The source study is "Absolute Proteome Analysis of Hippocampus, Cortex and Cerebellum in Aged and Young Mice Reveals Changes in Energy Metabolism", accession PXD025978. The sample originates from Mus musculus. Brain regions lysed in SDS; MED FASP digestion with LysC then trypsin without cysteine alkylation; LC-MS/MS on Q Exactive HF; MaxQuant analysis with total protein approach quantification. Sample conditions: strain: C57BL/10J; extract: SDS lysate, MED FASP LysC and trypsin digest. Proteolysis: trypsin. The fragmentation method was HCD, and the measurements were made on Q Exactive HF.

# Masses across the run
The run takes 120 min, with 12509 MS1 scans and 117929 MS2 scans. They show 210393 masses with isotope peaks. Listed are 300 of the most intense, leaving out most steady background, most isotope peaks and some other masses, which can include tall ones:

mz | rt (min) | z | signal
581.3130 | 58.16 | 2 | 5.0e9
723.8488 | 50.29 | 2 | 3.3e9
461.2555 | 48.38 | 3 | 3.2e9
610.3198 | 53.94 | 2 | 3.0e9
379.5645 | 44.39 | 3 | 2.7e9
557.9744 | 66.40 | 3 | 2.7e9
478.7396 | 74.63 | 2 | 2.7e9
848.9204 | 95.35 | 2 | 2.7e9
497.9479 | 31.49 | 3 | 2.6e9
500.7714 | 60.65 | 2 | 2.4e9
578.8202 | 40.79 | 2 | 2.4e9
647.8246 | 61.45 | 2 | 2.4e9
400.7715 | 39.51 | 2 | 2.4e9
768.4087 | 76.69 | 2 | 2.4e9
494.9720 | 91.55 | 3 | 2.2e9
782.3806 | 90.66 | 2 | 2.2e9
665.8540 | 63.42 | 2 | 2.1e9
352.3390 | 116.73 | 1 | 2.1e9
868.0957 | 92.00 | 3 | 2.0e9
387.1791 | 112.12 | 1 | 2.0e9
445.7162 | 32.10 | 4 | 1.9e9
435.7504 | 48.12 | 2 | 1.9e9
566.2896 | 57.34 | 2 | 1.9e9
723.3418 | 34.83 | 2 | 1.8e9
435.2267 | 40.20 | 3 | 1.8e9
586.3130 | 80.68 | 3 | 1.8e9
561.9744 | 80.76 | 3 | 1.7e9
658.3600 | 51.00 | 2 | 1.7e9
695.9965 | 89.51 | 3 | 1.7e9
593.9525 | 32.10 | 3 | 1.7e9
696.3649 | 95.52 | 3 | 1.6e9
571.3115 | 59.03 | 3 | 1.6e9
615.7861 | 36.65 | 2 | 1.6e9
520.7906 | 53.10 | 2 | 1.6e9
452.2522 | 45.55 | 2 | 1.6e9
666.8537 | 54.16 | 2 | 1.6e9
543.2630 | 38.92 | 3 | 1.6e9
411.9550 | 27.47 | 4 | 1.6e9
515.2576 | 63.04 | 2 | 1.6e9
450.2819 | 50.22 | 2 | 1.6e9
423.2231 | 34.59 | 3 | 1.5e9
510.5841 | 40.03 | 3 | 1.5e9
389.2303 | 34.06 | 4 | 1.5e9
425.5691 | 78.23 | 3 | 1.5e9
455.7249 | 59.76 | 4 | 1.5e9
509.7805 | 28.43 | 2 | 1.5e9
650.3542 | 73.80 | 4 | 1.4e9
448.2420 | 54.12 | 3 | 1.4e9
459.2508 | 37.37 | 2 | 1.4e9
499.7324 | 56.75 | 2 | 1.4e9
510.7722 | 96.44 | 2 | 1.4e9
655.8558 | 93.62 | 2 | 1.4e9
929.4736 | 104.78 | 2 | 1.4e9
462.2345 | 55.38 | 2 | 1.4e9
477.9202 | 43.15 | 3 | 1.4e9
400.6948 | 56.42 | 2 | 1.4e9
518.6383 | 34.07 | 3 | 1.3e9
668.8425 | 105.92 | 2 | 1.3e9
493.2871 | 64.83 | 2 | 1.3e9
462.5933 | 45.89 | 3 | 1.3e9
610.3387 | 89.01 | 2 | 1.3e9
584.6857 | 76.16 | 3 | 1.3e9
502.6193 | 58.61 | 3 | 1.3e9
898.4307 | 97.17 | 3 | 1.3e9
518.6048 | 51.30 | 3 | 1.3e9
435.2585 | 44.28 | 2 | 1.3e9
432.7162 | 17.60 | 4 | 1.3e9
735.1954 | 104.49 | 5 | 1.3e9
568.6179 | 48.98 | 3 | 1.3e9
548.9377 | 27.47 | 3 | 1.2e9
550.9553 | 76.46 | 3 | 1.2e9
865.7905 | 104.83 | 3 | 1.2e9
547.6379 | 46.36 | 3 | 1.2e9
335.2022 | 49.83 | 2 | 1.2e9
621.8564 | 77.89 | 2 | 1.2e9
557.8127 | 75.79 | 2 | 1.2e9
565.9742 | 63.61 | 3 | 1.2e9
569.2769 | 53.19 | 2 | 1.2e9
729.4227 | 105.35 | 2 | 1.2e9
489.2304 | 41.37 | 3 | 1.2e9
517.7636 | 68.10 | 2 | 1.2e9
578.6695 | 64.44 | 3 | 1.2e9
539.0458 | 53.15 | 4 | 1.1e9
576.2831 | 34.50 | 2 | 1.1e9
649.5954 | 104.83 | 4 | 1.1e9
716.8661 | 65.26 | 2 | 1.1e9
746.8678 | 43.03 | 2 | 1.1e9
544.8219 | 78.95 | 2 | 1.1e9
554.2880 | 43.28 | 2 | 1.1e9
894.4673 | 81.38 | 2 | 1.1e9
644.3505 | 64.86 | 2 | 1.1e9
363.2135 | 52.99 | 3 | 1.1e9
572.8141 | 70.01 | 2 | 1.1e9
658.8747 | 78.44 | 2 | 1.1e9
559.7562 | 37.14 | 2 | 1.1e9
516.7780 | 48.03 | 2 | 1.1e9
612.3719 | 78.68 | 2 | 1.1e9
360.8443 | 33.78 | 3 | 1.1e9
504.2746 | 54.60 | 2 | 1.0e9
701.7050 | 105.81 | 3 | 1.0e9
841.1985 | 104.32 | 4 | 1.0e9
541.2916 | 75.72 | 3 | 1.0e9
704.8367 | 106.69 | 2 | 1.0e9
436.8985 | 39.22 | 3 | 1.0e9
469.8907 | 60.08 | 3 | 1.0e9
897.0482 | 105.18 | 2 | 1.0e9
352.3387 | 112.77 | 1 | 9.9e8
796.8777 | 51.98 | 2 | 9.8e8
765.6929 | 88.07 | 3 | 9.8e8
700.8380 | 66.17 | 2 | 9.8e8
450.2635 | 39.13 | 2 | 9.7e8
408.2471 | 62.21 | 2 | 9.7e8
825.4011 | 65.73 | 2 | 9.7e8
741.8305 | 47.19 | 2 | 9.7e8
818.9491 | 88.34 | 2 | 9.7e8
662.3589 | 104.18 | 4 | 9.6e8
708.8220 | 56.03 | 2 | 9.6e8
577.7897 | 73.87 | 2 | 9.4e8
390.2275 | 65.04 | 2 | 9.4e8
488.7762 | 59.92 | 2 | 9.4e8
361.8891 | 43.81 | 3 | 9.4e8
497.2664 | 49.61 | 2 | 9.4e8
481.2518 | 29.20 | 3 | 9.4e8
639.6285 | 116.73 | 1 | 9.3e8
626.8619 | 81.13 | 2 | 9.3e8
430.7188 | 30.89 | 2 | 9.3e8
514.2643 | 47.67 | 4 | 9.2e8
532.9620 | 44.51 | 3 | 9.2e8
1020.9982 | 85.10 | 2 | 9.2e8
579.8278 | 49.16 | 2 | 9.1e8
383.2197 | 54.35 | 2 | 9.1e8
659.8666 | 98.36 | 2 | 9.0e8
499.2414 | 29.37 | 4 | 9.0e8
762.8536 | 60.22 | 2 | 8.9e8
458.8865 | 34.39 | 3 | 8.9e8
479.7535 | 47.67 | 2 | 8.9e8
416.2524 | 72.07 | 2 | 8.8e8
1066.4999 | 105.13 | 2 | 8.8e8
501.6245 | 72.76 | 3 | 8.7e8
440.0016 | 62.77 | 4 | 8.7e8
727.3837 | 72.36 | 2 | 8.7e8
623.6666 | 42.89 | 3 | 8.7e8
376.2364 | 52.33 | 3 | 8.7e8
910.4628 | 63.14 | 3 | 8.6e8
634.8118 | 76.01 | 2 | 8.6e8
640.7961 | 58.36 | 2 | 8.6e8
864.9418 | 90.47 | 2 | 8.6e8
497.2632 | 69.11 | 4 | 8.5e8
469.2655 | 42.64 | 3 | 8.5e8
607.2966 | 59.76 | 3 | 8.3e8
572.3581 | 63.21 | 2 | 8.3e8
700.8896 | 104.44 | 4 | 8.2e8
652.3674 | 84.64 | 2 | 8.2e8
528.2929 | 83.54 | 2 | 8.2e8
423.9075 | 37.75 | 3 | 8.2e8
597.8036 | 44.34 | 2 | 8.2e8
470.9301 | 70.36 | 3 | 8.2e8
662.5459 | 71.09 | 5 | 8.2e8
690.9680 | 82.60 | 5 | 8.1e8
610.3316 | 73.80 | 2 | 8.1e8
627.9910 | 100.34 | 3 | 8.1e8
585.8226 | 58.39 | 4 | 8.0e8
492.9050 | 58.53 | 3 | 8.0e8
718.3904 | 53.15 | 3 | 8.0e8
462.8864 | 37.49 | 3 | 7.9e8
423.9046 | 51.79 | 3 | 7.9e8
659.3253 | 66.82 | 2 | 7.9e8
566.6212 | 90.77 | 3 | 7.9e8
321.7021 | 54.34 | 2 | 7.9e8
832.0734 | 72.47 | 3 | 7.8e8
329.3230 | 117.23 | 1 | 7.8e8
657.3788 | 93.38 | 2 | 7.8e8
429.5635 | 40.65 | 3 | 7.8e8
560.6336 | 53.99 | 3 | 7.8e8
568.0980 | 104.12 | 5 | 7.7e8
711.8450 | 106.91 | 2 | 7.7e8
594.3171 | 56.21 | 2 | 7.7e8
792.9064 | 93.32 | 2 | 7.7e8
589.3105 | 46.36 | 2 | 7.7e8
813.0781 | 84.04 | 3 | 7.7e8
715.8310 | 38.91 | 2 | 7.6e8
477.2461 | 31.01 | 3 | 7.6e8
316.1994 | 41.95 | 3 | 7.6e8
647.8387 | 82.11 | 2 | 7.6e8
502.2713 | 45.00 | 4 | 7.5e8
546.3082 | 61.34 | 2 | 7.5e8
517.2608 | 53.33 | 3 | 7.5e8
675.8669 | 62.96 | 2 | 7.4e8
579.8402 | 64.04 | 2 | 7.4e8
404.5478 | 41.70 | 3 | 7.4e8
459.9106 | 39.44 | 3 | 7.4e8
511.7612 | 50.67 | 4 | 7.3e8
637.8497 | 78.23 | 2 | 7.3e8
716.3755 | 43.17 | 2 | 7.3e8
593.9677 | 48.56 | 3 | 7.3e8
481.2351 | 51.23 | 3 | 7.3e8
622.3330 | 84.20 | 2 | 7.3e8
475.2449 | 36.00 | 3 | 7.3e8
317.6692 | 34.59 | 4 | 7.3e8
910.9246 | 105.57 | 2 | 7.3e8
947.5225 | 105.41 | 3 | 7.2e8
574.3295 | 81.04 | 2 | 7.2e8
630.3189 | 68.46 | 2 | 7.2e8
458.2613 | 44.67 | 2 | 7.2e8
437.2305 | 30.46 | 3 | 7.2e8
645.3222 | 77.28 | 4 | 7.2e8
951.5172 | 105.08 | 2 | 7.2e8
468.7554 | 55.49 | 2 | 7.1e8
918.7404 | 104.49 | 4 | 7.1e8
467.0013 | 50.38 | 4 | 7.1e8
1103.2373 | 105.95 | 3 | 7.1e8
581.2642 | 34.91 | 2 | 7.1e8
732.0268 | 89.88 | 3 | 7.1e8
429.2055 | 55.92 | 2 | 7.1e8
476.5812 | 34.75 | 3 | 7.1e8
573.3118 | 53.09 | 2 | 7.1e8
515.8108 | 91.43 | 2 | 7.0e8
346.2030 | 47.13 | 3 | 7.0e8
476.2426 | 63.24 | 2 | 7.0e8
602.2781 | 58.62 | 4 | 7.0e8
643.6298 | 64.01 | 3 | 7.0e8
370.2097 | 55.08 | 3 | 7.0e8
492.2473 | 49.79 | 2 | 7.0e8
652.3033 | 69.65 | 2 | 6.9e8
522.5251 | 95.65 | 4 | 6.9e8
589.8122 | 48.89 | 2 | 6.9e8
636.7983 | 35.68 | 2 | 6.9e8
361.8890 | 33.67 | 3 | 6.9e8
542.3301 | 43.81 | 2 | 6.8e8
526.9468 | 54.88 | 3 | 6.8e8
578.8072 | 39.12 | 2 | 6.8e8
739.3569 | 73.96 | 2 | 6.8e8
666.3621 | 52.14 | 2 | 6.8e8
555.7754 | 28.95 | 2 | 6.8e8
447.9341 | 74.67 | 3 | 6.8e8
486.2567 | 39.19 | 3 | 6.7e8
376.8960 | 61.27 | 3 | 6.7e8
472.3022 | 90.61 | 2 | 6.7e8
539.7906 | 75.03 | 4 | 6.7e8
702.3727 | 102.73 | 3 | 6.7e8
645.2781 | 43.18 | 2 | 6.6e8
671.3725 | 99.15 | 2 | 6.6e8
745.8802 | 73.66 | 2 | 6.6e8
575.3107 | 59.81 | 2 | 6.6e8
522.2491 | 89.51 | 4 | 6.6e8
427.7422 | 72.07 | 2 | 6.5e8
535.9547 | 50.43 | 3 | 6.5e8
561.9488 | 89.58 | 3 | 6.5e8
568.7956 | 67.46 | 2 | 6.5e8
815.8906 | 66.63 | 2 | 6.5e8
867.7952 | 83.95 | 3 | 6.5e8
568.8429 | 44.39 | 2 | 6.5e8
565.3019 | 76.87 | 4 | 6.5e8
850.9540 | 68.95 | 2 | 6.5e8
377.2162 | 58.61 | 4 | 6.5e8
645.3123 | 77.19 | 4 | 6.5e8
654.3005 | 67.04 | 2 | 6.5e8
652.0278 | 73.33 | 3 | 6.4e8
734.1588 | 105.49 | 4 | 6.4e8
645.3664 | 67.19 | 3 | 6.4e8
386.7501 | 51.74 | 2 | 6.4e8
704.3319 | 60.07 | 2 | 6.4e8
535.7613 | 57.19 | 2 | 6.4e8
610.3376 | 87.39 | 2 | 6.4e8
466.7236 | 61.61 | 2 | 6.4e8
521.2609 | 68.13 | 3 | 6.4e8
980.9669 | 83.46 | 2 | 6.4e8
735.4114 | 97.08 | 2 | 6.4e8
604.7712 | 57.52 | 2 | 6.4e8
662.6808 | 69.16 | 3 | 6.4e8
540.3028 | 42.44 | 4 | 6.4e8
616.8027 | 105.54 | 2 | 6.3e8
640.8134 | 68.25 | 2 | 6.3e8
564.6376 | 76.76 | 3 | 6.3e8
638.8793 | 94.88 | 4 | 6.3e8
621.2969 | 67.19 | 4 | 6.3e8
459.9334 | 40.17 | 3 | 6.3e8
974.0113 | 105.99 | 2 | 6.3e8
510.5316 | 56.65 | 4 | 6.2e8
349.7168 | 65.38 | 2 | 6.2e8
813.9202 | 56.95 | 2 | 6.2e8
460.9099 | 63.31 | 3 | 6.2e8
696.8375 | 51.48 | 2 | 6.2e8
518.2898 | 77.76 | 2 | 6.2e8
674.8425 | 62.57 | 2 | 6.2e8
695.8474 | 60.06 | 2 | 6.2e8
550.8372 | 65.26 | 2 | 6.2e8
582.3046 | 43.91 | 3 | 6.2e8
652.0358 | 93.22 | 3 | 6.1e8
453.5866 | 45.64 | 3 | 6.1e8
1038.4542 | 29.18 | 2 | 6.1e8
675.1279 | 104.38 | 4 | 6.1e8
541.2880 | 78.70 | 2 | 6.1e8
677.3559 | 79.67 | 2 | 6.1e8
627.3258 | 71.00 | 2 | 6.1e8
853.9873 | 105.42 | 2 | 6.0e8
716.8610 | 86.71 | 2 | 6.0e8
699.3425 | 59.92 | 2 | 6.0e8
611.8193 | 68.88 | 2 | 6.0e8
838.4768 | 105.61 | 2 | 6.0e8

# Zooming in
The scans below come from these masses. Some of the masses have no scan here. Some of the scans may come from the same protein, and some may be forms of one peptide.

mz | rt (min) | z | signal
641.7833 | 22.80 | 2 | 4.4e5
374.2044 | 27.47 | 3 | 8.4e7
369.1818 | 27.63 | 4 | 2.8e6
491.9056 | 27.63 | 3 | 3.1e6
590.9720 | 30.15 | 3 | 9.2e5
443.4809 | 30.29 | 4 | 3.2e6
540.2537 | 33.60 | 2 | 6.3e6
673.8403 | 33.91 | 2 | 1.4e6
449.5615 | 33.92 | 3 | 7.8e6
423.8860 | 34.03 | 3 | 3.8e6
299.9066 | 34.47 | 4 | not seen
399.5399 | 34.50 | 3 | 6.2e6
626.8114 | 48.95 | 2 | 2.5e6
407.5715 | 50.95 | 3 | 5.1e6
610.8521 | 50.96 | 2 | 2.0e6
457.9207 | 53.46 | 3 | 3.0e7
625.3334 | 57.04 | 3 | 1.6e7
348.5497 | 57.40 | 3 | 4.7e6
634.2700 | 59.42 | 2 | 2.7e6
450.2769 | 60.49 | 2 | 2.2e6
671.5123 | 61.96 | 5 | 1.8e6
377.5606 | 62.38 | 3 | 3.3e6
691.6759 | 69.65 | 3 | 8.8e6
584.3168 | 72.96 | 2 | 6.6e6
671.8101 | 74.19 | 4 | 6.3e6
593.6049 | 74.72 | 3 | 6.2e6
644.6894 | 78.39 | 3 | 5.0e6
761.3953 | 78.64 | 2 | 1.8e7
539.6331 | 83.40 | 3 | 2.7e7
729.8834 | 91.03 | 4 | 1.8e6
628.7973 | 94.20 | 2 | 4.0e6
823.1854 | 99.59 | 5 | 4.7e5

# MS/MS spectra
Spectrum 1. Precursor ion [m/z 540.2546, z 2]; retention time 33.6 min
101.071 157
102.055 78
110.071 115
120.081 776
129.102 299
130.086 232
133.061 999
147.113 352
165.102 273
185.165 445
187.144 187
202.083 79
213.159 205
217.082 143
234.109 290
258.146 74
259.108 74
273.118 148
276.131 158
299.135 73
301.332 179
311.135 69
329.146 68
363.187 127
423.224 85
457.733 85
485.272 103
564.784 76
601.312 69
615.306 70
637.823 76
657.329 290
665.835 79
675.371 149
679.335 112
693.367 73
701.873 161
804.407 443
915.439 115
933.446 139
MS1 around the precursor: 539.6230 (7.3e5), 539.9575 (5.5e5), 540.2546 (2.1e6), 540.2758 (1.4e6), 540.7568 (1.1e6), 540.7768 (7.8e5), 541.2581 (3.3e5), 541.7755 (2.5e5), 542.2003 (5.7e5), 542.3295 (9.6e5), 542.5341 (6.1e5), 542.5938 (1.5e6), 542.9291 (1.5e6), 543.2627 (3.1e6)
What it could be: no confident match

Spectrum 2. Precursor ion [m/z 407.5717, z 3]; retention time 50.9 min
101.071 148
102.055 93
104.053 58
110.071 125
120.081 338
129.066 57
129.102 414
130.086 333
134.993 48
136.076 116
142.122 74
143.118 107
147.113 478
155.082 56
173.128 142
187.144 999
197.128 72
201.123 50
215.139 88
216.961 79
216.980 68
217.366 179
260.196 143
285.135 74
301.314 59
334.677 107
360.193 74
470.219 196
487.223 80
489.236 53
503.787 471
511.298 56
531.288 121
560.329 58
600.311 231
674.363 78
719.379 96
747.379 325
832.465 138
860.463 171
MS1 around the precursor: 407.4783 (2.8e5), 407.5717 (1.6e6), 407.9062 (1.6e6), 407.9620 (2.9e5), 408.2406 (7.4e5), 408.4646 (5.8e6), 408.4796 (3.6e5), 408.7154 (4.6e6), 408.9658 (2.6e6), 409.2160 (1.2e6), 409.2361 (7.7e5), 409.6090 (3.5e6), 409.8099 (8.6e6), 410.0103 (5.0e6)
What it could be: {"TIGGRSEIFLK": "90%"}
From: Complex I intermediate-associated protein 30, mitochondrial (Ndufaf1, Q9CWX2)
Matched peaks:
* 187.144 = a2+
* 147.113 = y1+
* 503.787 = y9++
* 129.102 = y1-H2O+
* 120.081 = imm F
* 130.086 = y1-NH3+
* 260.196 = y2+
* 102.055 = imm E
* 215.139 = b2+
* 197.128 = b2-H2O+
* 560.329 = y10++

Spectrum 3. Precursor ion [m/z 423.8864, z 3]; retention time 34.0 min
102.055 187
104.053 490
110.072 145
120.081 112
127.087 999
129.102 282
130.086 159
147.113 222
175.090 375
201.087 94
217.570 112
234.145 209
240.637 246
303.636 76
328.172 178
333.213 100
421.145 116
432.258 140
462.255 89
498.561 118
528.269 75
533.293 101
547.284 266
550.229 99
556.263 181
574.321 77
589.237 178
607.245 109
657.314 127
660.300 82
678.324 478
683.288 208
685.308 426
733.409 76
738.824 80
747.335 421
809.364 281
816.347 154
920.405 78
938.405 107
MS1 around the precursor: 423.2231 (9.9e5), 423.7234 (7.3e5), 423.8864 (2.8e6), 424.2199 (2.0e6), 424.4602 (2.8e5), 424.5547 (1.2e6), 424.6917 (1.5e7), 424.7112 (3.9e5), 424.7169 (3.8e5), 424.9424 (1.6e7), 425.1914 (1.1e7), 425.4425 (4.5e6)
What it could be: {"QDGHVSLAEVSK": "99%"}
From: Calmin (Clmn, Q8C5W0)
Matched peaks:
* 129.102 = y1-H2O+
* 147.113 = y1+
* 234.145 = y2+
* 102.055 = imm E
* 130.086 = y1-NH3+
* 110.072 = imm H
* 421.145 = b4-NH3+
* 607.245 = b6-NH3+
* 533.293 = y5+
* 333.213 = y3+
* 462.255 = y4+
* 920.405 = b9-NH3+
* 303.636 = b6-H2O++
* 733.409 = y7+
Probable co-eluting peptide: AMGNRPMEMMDREK (4+), giving y3+ 432.258, y4+ 547.284, y5+ 678.324, y6+ 809.364, y7+ 938.405

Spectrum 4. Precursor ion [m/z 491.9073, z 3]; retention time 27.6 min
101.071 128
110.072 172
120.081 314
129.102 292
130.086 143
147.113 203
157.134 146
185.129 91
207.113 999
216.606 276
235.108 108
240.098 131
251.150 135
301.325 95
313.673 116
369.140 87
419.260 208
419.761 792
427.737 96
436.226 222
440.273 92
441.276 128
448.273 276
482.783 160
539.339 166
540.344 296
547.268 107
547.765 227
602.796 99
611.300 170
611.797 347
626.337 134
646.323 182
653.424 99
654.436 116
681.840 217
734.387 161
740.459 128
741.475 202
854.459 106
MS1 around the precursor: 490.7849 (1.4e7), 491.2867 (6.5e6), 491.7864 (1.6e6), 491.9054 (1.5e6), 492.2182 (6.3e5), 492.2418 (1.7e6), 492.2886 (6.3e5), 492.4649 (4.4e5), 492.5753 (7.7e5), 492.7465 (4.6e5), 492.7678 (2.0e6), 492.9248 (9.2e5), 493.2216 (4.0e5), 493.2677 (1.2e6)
What it could be: {"SFQQELDARHDK": "90%"}
From: Translin-associated protein X (Tsnax, Q9QZE7)
Matched peaks:
* 207.113 = a2+
* 611.797 = y10-NH3++
* 120.081 = imm F
* 129.102 = y1-H2O+
* 547.765 = y9-NH3++
* 147.113 = y1+
* 110.072 = imm H
* 611.300 = y10-H2O++
* 130.086 = y1-NH3+
* 626.337 = y5+
* 101.071 = imm Q
* 313.673 = y5++
* 235.108 = b2+
* 547.268 = y9-H2O++

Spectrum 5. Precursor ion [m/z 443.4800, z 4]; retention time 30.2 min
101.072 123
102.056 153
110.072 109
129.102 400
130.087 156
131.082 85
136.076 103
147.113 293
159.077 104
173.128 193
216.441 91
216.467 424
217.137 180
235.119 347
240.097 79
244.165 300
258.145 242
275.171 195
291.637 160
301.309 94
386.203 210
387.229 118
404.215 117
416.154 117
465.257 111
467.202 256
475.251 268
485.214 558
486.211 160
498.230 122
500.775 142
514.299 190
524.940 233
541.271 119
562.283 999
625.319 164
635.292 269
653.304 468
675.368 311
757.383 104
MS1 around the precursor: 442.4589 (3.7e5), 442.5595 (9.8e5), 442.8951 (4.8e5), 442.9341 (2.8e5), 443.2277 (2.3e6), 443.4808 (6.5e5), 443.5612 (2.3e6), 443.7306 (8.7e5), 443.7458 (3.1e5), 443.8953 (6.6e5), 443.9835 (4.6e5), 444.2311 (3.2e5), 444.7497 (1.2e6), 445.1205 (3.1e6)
What it could be: {"SPRAETEAAESRLEPK": "90%"}
From: Calmin (Clmn, Q8C5W0)
Matched peaks:
* 129.102 = y1-H2O+
* 244.165 = y2+
* 147.113 = y1+
* 130.087 = y1-NH3+
* 102.056 = imm E
* 500.775 = y9++
* 541.271 = b5+
* 465.257 = y8++
Probable co-eluting peptide: PHSYPALSAEQK (3+), giving b2+ 235.119, y2+ 275.171, y3+ 404.215, y4+ 475.251, b4+ 485.214, y5+ 562.283, b6+ 653.304, y6+ 675.368

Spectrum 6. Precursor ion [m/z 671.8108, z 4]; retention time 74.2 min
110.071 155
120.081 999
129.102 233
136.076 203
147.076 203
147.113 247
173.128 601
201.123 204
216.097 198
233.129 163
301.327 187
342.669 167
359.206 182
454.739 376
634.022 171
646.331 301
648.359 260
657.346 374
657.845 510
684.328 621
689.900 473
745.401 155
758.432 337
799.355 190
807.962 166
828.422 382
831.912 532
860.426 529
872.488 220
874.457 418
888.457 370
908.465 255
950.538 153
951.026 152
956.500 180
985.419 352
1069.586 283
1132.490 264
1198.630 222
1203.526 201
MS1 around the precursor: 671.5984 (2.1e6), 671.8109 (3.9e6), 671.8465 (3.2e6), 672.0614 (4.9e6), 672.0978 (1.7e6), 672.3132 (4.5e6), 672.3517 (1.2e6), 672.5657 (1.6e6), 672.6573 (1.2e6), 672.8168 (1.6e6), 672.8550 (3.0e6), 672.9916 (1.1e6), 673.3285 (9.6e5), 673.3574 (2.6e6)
What it could be: {"FNRDLVDFASTSQAFGEDPSSHEK": "90%"}
From: Calmin (Clmn, Q8C5W0)
Matched peaks:
* 120.081 = imm F
* 684.328 = y6+
* 860.426 = b7+
* 985.419 = y9+
* 646.331 = b5+
* 1132.490 = y10+
* 147.113 = y1+
* 129.102 = y1-H2O+
* 1203.526 = y11+
* 799.355 = y7+
* 342.669 = y6++
* 745.401 = b6+
* 110.071 = imm H

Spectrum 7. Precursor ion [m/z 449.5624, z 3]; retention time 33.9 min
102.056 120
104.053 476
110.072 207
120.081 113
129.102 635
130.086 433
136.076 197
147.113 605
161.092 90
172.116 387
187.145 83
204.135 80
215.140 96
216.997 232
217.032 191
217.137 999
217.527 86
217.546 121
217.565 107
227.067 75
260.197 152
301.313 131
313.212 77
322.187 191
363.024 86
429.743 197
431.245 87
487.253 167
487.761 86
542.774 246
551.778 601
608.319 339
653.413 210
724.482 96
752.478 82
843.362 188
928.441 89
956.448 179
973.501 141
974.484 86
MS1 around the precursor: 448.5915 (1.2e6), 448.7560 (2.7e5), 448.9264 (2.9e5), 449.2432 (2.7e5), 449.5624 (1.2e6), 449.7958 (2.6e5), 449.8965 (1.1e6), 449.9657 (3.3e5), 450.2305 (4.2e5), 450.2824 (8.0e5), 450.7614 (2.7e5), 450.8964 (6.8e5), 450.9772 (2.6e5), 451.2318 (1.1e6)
What it could be: {"MIEDAERAGNLK": "99%"}
From: Cystathionine beta-synthase (Cbs, Q91WT9)
Matched peaks:
* 217.137 = a2+
* 129.102 = y1-H2O+
* 147.113 = y1+
* 551.778 = y10++
* 104.053 = imm M
* 130.086 = y1-NH3+
* 608.319 = y11++
* 542.774 = y10-H2O++
* 429.743 = y8++
* 487.253 = y9++
* 260.197 = y2+
* 973.501 = y9+
* 102.056 = imm E

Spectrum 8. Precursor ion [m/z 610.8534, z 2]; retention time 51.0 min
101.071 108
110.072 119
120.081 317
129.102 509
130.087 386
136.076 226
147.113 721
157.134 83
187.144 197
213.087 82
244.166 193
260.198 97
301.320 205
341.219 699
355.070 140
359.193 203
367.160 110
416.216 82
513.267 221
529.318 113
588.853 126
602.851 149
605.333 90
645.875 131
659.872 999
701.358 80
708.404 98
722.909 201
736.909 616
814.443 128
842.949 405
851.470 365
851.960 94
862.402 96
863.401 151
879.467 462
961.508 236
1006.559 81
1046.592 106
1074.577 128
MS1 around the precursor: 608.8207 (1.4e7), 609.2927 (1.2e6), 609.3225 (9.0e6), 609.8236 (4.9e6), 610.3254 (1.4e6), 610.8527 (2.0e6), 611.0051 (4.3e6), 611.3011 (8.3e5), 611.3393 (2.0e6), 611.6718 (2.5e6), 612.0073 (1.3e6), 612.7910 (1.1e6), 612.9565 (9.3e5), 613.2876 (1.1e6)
What it could be: {"TIGGRSEIFLK": "98%"}
From: Complex I intermediate-associated protein 30, mitochondrial (Ndufaf1, Q9CWX2)
Matched peaks:
* 147.113 = y1+
* 129.102 = y1-H2O+
* 130.087 = y1-NH3+
* 120.081 = imm F
* 961.508 = b9+
* 187.144 = a2+
* 244.166 = a3+
* 814.443 = b8+
* 260.198 = y2+
* 1006.559 = y9+
* 701.358 = b7+

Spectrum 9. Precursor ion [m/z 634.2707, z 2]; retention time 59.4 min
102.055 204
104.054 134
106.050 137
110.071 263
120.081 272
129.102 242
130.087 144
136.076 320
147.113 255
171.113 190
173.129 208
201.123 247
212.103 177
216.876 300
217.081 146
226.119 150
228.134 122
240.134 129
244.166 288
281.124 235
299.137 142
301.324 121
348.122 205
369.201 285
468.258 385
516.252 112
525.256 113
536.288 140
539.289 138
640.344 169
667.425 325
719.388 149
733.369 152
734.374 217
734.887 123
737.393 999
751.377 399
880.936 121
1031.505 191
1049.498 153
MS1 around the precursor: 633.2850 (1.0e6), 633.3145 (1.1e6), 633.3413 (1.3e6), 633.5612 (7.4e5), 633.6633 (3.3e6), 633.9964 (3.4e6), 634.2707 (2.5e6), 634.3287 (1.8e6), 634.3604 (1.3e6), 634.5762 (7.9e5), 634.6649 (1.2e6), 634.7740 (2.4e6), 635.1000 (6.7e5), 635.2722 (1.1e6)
What it could be: {"TDMIDQEESIS": "90%"}
From: Translin-associated protein X (Tsnax, Q9QZE7)
Matched peaks:
* 201.123 = y2-H2O+
* 348.122 = b3+
* 102.055 = imm E
* 217.081 = b2+
* 106.050 = y1+
* 104.054 = imm M

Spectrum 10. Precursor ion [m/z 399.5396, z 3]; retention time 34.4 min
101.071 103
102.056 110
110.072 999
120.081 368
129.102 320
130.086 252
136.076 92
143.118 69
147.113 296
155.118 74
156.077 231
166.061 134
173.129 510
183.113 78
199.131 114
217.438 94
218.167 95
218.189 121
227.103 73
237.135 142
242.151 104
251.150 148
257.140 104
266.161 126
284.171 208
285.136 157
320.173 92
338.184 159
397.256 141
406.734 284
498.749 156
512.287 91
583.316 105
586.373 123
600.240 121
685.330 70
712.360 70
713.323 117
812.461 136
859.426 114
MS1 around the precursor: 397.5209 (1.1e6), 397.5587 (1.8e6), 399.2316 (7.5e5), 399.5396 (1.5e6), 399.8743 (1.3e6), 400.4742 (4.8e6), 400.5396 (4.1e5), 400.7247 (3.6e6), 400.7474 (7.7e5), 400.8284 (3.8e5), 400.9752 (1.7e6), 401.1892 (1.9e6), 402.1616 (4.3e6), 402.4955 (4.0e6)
What it could be: {"TVHFEADLHK": "99%"}
From: Calmin (Clmn, Q8C5W0)
Matched peaks:
* 110.072 = imm H
* 173.129 = a2+
* 120.081 = imm F
* 129.102 = y1-H2O+
* 147.113 = y1+
* 130.086 = y1-NH3+
* 284.171 = y2+
* 338.184 = b3+
* 285.136 = int HF
* 498.749 = y8++
* 251.150 = int LH
* 237.135 = int VH
* 397.256 = y3+
* 266.161 = y2-H2O+
* 859.426 = y7+
* 199.131 = y3++
* 102.056 = imm E
* 583.316 = y5+
* 257.140 = int HF-CO
* 320.173 = b3-H2O+
* 512.287 = y4+
* 183.113 = b2-H2O+
* 712.360 = y6+
* 685.330 = b6+

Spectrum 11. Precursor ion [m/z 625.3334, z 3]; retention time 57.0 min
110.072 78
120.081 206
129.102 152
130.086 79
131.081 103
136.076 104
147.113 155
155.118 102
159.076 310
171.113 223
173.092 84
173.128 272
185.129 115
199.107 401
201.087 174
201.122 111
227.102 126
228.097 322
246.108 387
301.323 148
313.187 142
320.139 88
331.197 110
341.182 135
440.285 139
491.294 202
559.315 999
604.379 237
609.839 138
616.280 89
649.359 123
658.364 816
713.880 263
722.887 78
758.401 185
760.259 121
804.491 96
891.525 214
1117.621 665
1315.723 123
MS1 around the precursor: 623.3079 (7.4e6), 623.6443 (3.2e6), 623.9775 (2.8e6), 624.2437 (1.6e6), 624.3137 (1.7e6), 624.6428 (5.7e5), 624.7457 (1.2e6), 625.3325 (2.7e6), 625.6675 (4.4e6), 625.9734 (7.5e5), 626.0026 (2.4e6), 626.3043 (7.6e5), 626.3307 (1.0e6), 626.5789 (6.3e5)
What it could be: {"TGSIAEPTPESSILSTRK": "99%"}
From: Calmin (Clmn, Q8C5W0)
Matched peaks:
* 559.315 = y10++
* 658.364 = y12++
* 1117.621 = y10+
* 199.107 = int PT
* 246.108 = b3+
* 228.097 = b3-H2O+
* 159.076 = b2+
* 173.128 = int SI-CO
* 713.880 = y13-H2O++
* 604.379 = y5+
* 171.113 = int PT-CO
* 891.525 = y8+
* 491.294 = y4+
* 758.401 = y14++
* 201.087 = int AE
* 147.113 = y1+
* 129.102 = y1-H2O+
* 609.839 = y11++
* 341.182 = b4-H2O+
* 227.102 = int EP
* 1315.723 = y12+
* 649.359 = y12-H2O++
* 185.129 = int IA
* 201.122 = int SI
* 131.081 = a2+
* 804.491 = y7+
* 173.092 = int AE-CO
* 130.086 = y1-NH3+
* 722.887 = y13++

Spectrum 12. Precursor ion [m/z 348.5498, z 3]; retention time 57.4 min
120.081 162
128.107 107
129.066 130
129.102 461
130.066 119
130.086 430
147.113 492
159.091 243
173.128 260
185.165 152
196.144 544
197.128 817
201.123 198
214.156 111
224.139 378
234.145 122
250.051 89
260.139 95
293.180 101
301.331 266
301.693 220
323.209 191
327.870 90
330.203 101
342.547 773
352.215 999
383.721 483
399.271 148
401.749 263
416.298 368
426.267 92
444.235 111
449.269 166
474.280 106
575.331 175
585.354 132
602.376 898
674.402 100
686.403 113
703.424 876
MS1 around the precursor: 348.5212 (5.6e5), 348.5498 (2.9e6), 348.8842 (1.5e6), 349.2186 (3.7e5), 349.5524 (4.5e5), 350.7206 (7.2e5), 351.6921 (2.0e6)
What it could be: {"QLVTWRLK": "99%"}
From: Translin-associated protein X (Tsnax, Q9QZE7)
Matched peaks:
* 352.215 = y5++
* 602.376 = y4+
* 703.424 = y5+
* 342.547 = precursor-H2O+++
* 147.113 = y1+
* 383.721 = b6-H2O++
* 129.102 = y1-H2O+
* 130.086 = y1-NH3+
* 224.139 = b2-H2O+
* 416.298 = y3+
* 401.749 = y6++
* 173.128 = int VT-CO
* 159.091 = imm W
* 301.693 = y4++
* 201.123 = int VT
* 323.209 = b3-H2O+
* 449.269 = b7++
* 399.271 = y3-NH3+
* 585.354 = y4-NH3+
* 686.403 = y5-NH3+
* 444.235 = int TWR
* 214.156 = a2+
* 293.180 = y4-NH3++

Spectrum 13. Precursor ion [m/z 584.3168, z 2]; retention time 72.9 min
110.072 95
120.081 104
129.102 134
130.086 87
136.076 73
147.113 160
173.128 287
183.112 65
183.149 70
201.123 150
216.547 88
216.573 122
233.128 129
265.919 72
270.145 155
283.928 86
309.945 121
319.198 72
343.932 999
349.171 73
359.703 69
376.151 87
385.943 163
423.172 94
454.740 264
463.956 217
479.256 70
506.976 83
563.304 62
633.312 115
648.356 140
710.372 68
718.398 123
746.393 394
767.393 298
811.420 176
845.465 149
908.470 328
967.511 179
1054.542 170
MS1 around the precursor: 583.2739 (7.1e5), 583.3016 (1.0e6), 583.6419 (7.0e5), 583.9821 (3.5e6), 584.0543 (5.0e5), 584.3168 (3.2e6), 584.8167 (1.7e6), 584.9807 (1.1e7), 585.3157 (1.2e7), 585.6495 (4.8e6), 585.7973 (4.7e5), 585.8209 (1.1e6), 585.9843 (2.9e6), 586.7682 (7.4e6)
What it could be: {"ISSIGFTLSDK": "99%"}
From: Complex I intermediate-associated protein 30, mitochondrial (Ndufaf1, Q9CWX2)
Matched peaks:
* 767.393 = y7+
* 173.128 = a2+
* 967.511 = y9+
* 1054.542 = y10+
* 147.113 = y1+
* 270.145 = b3-H2O+
* 201.123 = b2+
* 129.102 = y1-H2O+
* 120.081 = imm F
* 130.086 = y1-NH3+
* 349.171 = y3+
* 710.372 = y6+
* 183.112 = b2-H2O+
* 563.304 = y5+

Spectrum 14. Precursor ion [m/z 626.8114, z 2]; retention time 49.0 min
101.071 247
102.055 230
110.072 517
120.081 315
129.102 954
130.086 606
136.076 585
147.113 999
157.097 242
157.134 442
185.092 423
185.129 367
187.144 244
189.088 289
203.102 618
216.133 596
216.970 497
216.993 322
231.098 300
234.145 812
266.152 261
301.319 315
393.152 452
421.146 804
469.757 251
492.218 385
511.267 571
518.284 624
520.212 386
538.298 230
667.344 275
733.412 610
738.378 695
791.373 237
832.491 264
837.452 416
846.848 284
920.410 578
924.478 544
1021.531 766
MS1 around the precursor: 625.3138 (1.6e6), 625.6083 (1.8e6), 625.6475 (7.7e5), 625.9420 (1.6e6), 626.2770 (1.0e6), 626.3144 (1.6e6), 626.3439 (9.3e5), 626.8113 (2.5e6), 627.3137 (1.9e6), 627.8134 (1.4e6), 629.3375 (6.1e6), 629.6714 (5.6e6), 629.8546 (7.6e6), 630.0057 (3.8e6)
Compared with scan 3, this peptide measures about 17.03 Da lighter. The peaks in common include that scan's y1+, y2+ and y7+.
What it could be: {"[Gln->pyro-Glu]-QDGHVSLAEVSK": "99%"}
From: Calmin (Clmn, Q8C5W0)
Matched peaks:
* 147.113 = y1+
* 129.102 = y1-H2O+
* 234.145 = y2+
* 421.146 = b4+
* 733.412 = y7+
* 130.086 = y1-NH3+
* 216.133 = y2-H2O+
* 920.410 = b9+
* 110.072 = imm H
* 393.152 = a4+
* 520.212 = b5+
* 492.218 = a5+
* 832.491 = y8+
* 101.071 = imm Q
* 791.373 = b8+
* 102.055 = imm E
Probable co-eluting peptide: TEPSVAEYTVR (2+), giving b2+ 231.098, y4+ 538.298, y5+ 667.344, y6+ 738.378, y7+ 837.452, y8+ 924.478, y9+ 1021.531

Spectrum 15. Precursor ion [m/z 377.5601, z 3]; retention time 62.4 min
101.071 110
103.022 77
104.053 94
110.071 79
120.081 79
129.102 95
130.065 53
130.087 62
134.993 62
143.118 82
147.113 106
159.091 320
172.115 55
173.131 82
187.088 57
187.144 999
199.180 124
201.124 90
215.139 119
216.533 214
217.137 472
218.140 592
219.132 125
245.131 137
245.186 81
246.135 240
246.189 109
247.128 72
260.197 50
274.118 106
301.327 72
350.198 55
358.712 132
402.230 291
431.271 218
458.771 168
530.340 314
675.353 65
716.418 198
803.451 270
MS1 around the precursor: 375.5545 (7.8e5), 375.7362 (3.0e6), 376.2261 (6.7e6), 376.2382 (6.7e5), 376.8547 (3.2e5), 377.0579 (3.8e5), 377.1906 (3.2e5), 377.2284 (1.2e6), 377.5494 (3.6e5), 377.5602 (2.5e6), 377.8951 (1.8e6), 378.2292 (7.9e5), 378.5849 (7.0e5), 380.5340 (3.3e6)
What it could be: {"TLLSWVQRK": "99%"}
From: Calmin (Clmn, Q8C5W0)
Matched peaks:
* 187.144 = a2+
* 159.091 = imm W
* 530.340 = y4+
* 402.230 = y6++
* 803.451 = y6+
* 431.271 = y3+
* 716.418 = y5+
* 458.771 = y7++
* 358.712 = y5++
* 215.139 = b2+
* 101.071 = imm Q
* 274.118 = int SW
* 147.113 = y1+
* 129.102 = y1-H2O+
* 201.124 = int LS
* 130.087 = y1-NH3+
* 350.198 = y5-NH3++

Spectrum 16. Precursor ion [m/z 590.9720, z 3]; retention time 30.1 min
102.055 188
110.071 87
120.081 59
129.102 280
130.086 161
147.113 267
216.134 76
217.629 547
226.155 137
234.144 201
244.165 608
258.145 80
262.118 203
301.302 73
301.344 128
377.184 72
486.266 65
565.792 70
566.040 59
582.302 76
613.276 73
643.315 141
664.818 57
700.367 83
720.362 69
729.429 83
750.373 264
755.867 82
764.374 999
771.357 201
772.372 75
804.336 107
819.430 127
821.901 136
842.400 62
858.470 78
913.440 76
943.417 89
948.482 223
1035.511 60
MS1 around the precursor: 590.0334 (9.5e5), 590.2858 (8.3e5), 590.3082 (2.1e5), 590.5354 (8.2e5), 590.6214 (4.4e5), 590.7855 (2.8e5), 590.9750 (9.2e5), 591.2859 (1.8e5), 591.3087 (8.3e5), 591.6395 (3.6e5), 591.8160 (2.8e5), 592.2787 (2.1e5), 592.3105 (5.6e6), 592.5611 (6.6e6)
What it could be: {"SPRAETEAAESRLEPK": "90%"}
From: Calmin (Clmn, Q8C5W0)
Matched peaks:
* 764.374 = b14++
* 244.165 = y2+
* 129.102 = y1-H2O+
* 147.113 = y1+
* 771.357 = b7+
* 102.055 = imm E
* 130.086 = y1-NH3+
* 643.315 = b12++
* 226.155 = y2-H2O+
* 729.429 = y6+
* 755.867 = b14-NH3++
* 858.470 = y7+
* 913.440 = b9+
* 377.184 = b7-H2O++
* 486.266 = int ESRL
* 842.400 = b8+

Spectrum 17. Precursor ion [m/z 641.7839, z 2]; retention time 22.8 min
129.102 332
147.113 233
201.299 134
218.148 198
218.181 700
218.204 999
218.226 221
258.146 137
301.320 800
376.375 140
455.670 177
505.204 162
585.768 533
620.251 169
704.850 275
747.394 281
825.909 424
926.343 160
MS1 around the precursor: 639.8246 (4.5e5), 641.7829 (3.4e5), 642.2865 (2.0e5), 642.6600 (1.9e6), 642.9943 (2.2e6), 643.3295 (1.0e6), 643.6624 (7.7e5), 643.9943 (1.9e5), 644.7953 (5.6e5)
What it could be: unidentified

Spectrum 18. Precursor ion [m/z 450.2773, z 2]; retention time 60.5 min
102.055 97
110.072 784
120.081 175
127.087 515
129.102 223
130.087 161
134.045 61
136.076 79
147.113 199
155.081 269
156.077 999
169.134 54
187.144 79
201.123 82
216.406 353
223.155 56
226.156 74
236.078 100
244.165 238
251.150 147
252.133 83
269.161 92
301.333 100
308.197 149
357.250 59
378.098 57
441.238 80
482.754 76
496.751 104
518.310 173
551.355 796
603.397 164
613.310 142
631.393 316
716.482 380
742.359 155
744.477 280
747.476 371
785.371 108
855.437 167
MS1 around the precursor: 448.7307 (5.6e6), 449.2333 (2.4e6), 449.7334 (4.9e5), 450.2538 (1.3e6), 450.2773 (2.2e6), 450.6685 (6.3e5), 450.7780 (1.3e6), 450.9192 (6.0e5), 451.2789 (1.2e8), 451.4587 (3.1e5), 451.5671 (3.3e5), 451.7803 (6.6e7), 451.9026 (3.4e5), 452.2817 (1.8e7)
What it could be: {"RTIFLLH": "85%"}
From: Translin-associated protein X (Tsnax, Q9QZE7)
Matched peaks:
* 156.077 = y1+
* 110.072 = imm H
* 716.482 = a6+
* 631.393 = b5+
* 744.477 = b6+
* 120.081 = imm F
* 518.310 = b4+
* 603.397 = a5+
* 251.150 = y2-H2O+
* 269.161 = y2+

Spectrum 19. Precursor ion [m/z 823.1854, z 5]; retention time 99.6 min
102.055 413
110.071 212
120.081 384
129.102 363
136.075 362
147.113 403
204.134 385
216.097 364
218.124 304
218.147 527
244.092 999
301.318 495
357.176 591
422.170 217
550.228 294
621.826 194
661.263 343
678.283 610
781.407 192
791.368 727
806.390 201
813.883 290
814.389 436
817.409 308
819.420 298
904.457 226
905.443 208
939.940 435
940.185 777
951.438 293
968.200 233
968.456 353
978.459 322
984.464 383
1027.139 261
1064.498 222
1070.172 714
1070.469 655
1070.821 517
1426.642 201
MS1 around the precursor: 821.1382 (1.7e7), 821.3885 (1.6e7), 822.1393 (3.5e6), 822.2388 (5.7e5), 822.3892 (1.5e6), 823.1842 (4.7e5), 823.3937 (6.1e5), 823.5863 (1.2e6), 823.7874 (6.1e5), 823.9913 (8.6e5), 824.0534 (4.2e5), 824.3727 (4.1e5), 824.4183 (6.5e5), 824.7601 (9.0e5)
What it could be: {"NEIPNSHILDQYRNASNPLAHYDDTAEEILQQCDGK": "90%"}
From: Cystathionine beta-synthase (Cbs, Q91WT9)
Matched peaks:
* 244.092 = b2+
* 791.368 = y7+
* 678.283 = y6+
* 357.176 = b3+
* 102.055 = imm E
* 147.113 = y1+
* 204.134 = y2+
* 216.097 = a2+
* 129.102 = y1-H2O+
* 136.075 = imm Y
* 661.263 = y6-NH3+
* 550.228 = y5+
* 1027.139 = b27+++
* 904.457 = y8+
* 1064.498 = y19-H2O++
* 422.170 = y4+
* 110.071 = imm H
* 905.443 = b8+

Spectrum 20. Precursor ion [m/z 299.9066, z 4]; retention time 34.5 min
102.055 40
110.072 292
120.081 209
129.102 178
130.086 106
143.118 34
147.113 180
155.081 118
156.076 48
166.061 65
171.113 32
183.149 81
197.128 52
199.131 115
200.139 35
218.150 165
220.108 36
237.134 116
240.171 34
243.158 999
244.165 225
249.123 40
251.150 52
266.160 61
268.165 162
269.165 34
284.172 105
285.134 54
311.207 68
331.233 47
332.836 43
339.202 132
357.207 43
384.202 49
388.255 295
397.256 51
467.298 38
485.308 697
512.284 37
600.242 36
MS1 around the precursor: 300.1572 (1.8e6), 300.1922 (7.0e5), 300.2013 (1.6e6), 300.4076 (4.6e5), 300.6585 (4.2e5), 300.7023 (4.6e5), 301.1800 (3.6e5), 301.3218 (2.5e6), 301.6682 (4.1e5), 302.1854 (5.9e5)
Same neutral mass as scan 10, at another charge and at about the same time. The peaks in common include that scan's y1+, y2+, y3+, y3++ and y4+.
What it could be: {"TVHFEADLHK": "99%"}
From: Calmin (Clmn, Q8C5W0)
Matched peaks:
* 110.072 = imm H
* 120.081 = imm F
* 147.113 = y1+
* 129.102 = y1-H2O+
* 199.131 = y3++
* 130.086 = y1-NH3+
* 284.172 = y2+
* 266.160 = y2-H2O+
* 397.256 = y3+
* 384.202 = int VHF
* 332.836 = y8+++
* 102.055 = imm E
* 512.284 = y4+

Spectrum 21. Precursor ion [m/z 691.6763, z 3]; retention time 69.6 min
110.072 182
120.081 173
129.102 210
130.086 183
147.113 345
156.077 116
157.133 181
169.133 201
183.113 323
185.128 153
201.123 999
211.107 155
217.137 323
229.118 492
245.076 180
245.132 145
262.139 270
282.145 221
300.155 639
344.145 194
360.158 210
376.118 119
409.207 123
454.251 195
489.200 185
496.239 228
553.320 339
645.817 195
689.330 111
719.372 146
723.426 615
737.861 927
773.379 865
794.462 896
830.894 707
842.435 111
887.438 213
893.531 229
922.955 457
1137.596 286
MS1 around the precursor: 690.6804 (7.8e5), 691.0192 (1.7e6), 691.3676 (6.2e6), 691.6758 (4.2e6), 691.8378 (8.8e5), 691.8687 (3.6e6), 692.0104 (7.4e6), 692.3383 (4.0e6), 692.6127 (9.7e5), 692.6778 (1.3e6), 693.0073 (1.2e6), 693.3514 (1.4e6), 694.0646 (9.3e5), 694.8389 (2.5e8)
What it could be: {"EVALDAPSPDRTPEVSFDK": "99%"}
From: Complex I intermediate-associated protein 30, mitochondrial (Ndufaf1, Q9CWX2)
Matched peaks:
* 201.123 = a2+
* 737.861 = y13++
* 773.379 = y14++
* 830.894 = y15++
* 300.155 = b3+
* 229.118 = b2+
* 922.955 = y17++
* 147.113 = y1+
* 262.139 = y2+
* 496.239 = y4+
* 282.145 = b3-H2O+
* 887.438 = y16++
* 129.102 = y1-H2O+
* 645.817 = y11++
* 130.086 = y1-NH3+
* 157.133 = int AL-CO
* 120.081 = imm F
* 211.107 = b2-H2O+
* 185.128 = int AL
* 409.207 = y3+
* 689.330 = y12++

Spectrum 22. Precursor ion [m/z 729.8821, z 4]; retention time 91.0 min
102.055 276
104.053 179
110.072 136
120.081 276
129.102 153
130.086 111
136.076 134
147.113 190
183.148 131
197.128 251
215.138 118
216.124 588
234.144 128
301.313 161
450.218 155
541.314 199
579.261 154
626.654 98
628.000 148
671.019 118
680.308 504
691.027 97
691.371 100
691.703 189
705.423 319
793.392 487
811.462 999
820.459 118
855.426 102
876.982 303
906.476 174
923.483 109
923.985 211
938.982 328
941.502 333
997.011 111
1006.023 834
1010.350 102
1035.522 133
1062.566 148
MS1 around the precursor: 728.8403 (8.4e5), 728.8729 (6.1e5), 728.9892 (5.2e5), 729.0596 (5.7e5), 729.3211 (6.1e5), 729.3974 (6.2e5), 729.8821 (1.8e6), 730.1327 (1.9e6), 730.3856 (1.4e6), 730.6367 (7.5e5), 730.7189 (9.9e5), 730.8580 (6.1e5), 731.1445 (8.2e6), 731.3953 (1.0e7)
What it could be: {"RTIFLLHRITSAPDMEEILTESESK": "90%"}
From: Translin-associated protein X (Tsnax, Q9QZE7)
Matched peaks:
* 811.462 = b14++
* 1006.023 = b17++
* 680.308 = y6+
* 793.392 = y7+
* 941.502 = b16++
* 705.423 = b12++
* 876.982 = b15++
* 102.055 = imm E
* 120.081 = imm F
* 197.128 = int TI-H2O
* 541.314 = b14+++
* 147.113 = y1+
* 104.053 = imm M
* 906.476 = y8+
* 450.218 = y4+
* 579.261 = y5+
* 129.102 = y1-H2O+
* 628.000 = b16+++
* 1062.566 = b18++
* 110.072 = imm H
* 1035.522 = y9+
* 234.144 = y2+
* 671.019 = b17+++
* 215.138 = int TI
* 130.086 = y1-NH3+
* 997.011 = b17-H2O++

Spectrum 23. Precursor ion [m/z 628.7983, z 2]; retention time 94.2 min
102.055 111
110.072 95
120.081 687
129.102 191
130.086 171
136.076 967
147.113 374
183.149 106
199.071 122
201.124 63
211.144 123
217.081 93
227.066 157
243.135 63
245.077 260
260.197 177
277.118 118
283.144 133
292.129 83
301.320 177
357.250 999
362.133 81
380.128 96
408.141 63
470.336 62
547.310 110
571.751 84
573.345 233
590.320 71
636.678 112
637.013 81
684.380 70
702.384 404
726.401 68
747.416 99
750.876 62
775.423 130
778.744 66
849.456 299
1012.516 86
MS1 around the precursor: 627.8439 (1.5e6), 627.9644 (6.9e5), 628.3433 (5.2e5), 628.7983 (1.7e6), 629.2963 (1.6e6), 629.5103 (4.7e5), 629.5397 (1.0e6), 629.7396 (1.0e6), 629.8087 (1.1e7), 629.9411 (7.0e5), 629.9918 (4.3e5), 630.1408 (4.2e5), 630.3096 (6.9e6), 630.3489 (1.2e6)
What it could be: {"EDYFECIPLK": "99%"}
From: Calmin (Clmn, Q8C5W0)
Matched peaks:
* 357.250 = y3+
* 136.076 = imm Y
* 120.081 = imm F
* 702.384 = y6+
* 147.113 = y1+
* 849.456 = y7+
* 245.077 = b2+
* 573.345 = y5+
* 129.102 = y1-H2O+
* 260.197 = y2+
* 130.086 = y1-NH3+
* 227.066 = b2-H2O+
* 211.144 = int IP
* 277.118 = int FE
* 102.055 = a1+
* 183.149 = int IP-CO
* 380.128 = int FEC
* 217.081 = a2+
* 1012.516 = y8+
* 684.380 = y6-H2O+
* 408.141 = b3+
* 470.336 = y4+

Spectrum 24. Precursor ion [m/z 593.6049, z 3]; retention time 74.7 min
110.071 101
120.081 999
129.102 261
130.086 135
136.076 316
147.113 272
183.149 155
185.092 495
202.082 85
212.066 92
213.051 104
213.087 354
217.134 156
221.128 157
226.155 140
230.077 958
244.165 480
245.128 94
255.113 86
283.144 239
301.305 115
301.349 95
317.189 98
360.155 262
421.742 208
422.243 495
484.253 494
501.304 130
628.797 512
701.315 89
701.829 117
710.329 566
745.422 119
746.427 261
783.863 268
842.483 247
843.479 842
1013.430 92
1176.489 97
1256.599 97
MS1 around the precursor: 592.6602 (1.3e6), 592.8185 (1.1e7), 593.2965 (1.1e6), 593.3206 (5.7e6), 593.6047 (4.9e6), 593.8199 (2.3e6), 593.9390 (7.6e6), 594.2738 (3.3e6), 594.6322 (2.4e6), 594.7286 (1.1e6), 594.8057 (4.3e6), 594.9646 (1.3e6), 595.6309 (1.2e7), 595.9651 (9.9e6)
What it could be: {"DPFYSSDFRFEGSPK": "90%"}
From: Calmin (Clmn, Q8C5W0)
Matched peaks:
* 120.081 = imm F
* 710.329 = y12++
* 628.797 = y11++
* 185.092 = a2+
* 484.253 = y8++
* 244.165 = y2+
* 213.087 = b2+
* 136.076 = imm Y
* 147.113 = y1+
* 783.863 = y13++
* 360.155 = b3+
* 129.102 = y1-H2O+
* 217.134 = int PF-CO
* 226.155 = y2-H2O+
* 130.086 = y1-NH3+
* 1256.599 = y11+
* 245.128 = int PF

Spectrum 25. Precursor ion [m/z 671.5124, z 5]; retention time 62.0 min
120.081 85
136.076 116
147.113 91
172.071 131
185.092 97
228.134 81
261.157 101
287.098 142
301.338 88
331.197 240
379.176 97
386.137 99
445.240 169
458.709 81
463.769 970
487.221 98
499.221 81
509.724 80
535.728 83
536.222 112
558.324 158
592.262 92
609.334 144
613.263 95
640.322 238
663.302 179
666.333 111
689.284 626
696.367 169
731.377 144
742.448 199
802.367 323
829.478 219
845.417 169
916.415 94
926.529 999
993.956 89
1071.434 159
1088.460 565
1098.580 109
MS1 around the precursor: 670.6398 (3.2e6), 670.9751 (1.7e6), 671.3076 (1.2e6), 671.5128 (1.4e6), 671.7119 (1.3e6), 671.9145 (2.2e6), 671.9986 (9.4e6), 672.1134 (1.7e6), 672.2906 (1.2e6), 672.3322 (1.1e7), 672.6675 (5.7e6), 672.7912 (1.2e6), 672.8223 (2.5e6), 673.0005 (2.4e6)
What it could be: {"HMDHVESSLFIAPGTVRSSDDLEENSSEHK": "60%"}
From: Calmin (Clmn, Q8C5W0), if the peptide is right
Matched peaks:
* 592.262 = b10++
* 147.113 = y1+
* 993.956 = y18++
* 120.081 = imm F
* 509.724 = b9-H2O++

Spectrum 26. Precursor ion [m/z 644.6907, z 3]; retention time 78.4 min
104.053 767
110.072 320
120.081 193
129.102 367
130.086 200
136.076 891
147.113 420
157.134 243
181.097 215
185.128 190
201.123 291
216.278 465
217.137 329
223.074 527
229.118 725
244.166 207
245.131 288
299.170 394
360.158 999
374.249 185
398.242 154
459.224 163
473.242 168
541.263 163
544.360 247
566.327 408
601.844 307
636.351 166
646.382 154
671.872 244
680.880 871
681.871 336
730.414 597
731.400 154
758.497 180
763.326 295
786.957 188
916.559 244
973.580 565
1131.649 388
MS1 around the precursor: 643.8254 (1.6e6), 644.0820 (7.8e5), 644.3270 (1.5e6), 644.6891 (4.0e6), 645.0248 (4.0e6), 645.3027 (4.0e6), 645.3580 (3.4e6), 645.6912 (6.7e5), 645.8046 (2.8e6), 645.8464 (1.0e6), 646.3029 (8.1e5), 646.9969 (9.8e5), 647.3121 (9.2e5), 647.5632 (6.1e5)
What it could be: {"LDMLVASAGTGGTITGIARK": "99%"}
From: Cystathionine beta-synthase (Cbs, Q91WT9)
Matched peaks:
* 360.158 = b3+
* 680.880 = y15++
* 104.053 = imm M
* 229.118 = b2+
* 730.414 = y16++
* 973.580 = y10+
* 147.113 = y1+
* 566.327 = y12++
* 1131.649 = y12+
* 129.102 = y1-H2O+
* 217.137 = int ML-CO
* 601.844 = y13++
* 201.123 = a2+
* 245.131 = int ML
* 544.360 = y5+
* 671.872 = y15-H2O++
* 916.559 = y9+
* 157.134 = int IA-CO
* 130.086 = y1-NH3+
* 185.128 = int IA
* 786.957 = y17++
* 374.249 = y3+
* 473.242 = b4+
* 636.351 = y14-H2O++
* 459.224 = int DMLV

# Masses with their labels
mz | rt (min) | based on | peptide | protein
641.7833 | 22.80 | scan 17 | unknown | -
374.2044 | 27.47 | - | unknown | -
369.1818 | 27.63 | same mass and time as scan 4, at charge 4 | SFQQELDARHDK | Tsnax
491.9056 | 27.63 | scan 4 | SFQQELDARHDK | Tsnax
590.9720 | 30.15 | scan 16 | SPRAETEAAESRLEPK | Clmn
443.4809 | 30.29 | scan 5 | SPRAETEAAESRLEPK | Clmn
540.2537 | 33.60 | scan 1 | unknown | -
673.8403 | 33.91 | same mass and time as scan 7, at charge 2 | MIEDAERAGNLK | Cbs
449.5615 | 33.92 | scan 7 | MIEDAERAGNLK | Cbs
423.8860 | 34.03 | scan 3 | QDGHVSLAEVSK | Clmn
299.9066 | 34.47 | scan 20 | TVHFEADLHK | Clmn
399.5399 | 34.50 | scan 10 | TVHFEADLHK | Clmn
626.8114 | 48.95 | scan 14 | [Gln->pyro-Glu]-QDGHVSLAEVSK | Clmn
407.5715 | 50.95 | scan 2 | TIGGRSEIFLK | Ndufaf1
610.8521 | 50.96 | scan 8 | TIGGRSEIFLK | Ndufaf1
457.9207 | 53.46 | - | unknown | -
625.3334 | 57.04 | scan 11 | TGSIAEPTPESSILSTRK | Clmn
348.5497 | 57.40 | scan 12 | QLVTWRLK | Tsnax
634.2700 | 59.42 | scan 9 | TDMIDQEESIS | Tsnax
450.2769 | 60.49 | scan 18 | RTIFLLH | Tsnax
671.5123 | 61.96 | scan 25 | HMDHVESSLFIAPGTVRSSDDLEENSSEHK (uncertain) | Clmn, if the peptide is right
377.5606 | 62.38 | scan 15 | TLLSWVQRK | Clmn
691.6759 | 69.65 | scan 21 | EVALDAPSPDRTPEVSFDK | Ndufaf1
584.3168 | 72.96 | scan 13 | ISSIGFTLSDK | Ndufaf1
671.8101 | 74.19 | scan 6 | FNRDLVDFASTSQAFGEDPSSHEK | Clmn
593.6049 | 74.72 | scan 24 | DPFYSSDFRFEGSPK | Clmn
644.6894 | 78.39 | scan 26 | LDMLVASAGTGGTITGIARK | Cbs
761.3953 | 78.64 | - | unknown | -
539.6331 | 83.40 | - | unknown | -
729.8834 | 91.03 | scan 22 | RTIFLLHRITSAPDMEEILTESESK | Tsnax
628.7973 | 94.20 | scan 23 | EDYFECIPLK | Clmn
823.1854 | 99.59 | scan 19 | NEIPNSHILDQYRNASNPLAHYDDTAEEILQQCDGK | Cbs

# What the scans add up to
- Scans 2, 8, 13 and 21: 3 peptides of Complex I intermediate-associated protein 30, mitochondrial (Ndufaf1, Q9CWX2). These scans cover residues 67-85, 144-154 and 280-290 of its 328 residues.
- Scans 3, 5, 6, 10, 11, 14, 15, 16, 20, 23 and 24: 8 peptides of Calmin (Clmn, Q8C5W0). These scans cover residues 192-200, 395-412, 425-434, 441-455, 463-474, 563-572, 576-599 and 621-636 of its 1052 residues. Scan 25 may belong here too.
- Scans 4, 9, 12, 18 and 22: 5 peptides of Translin-associated protein X (Tsnax, Q9QZE7). These scans cover residues 41-52, 69-93, 174-181 and 280-290 of its 290 residues.
- Scans 7, 19 and 26: 3 peptides of Cystathionine beta-synthase (Cbs, Q91WT9). These scans cover residues 123-134 and 209-264 of its 561 residues.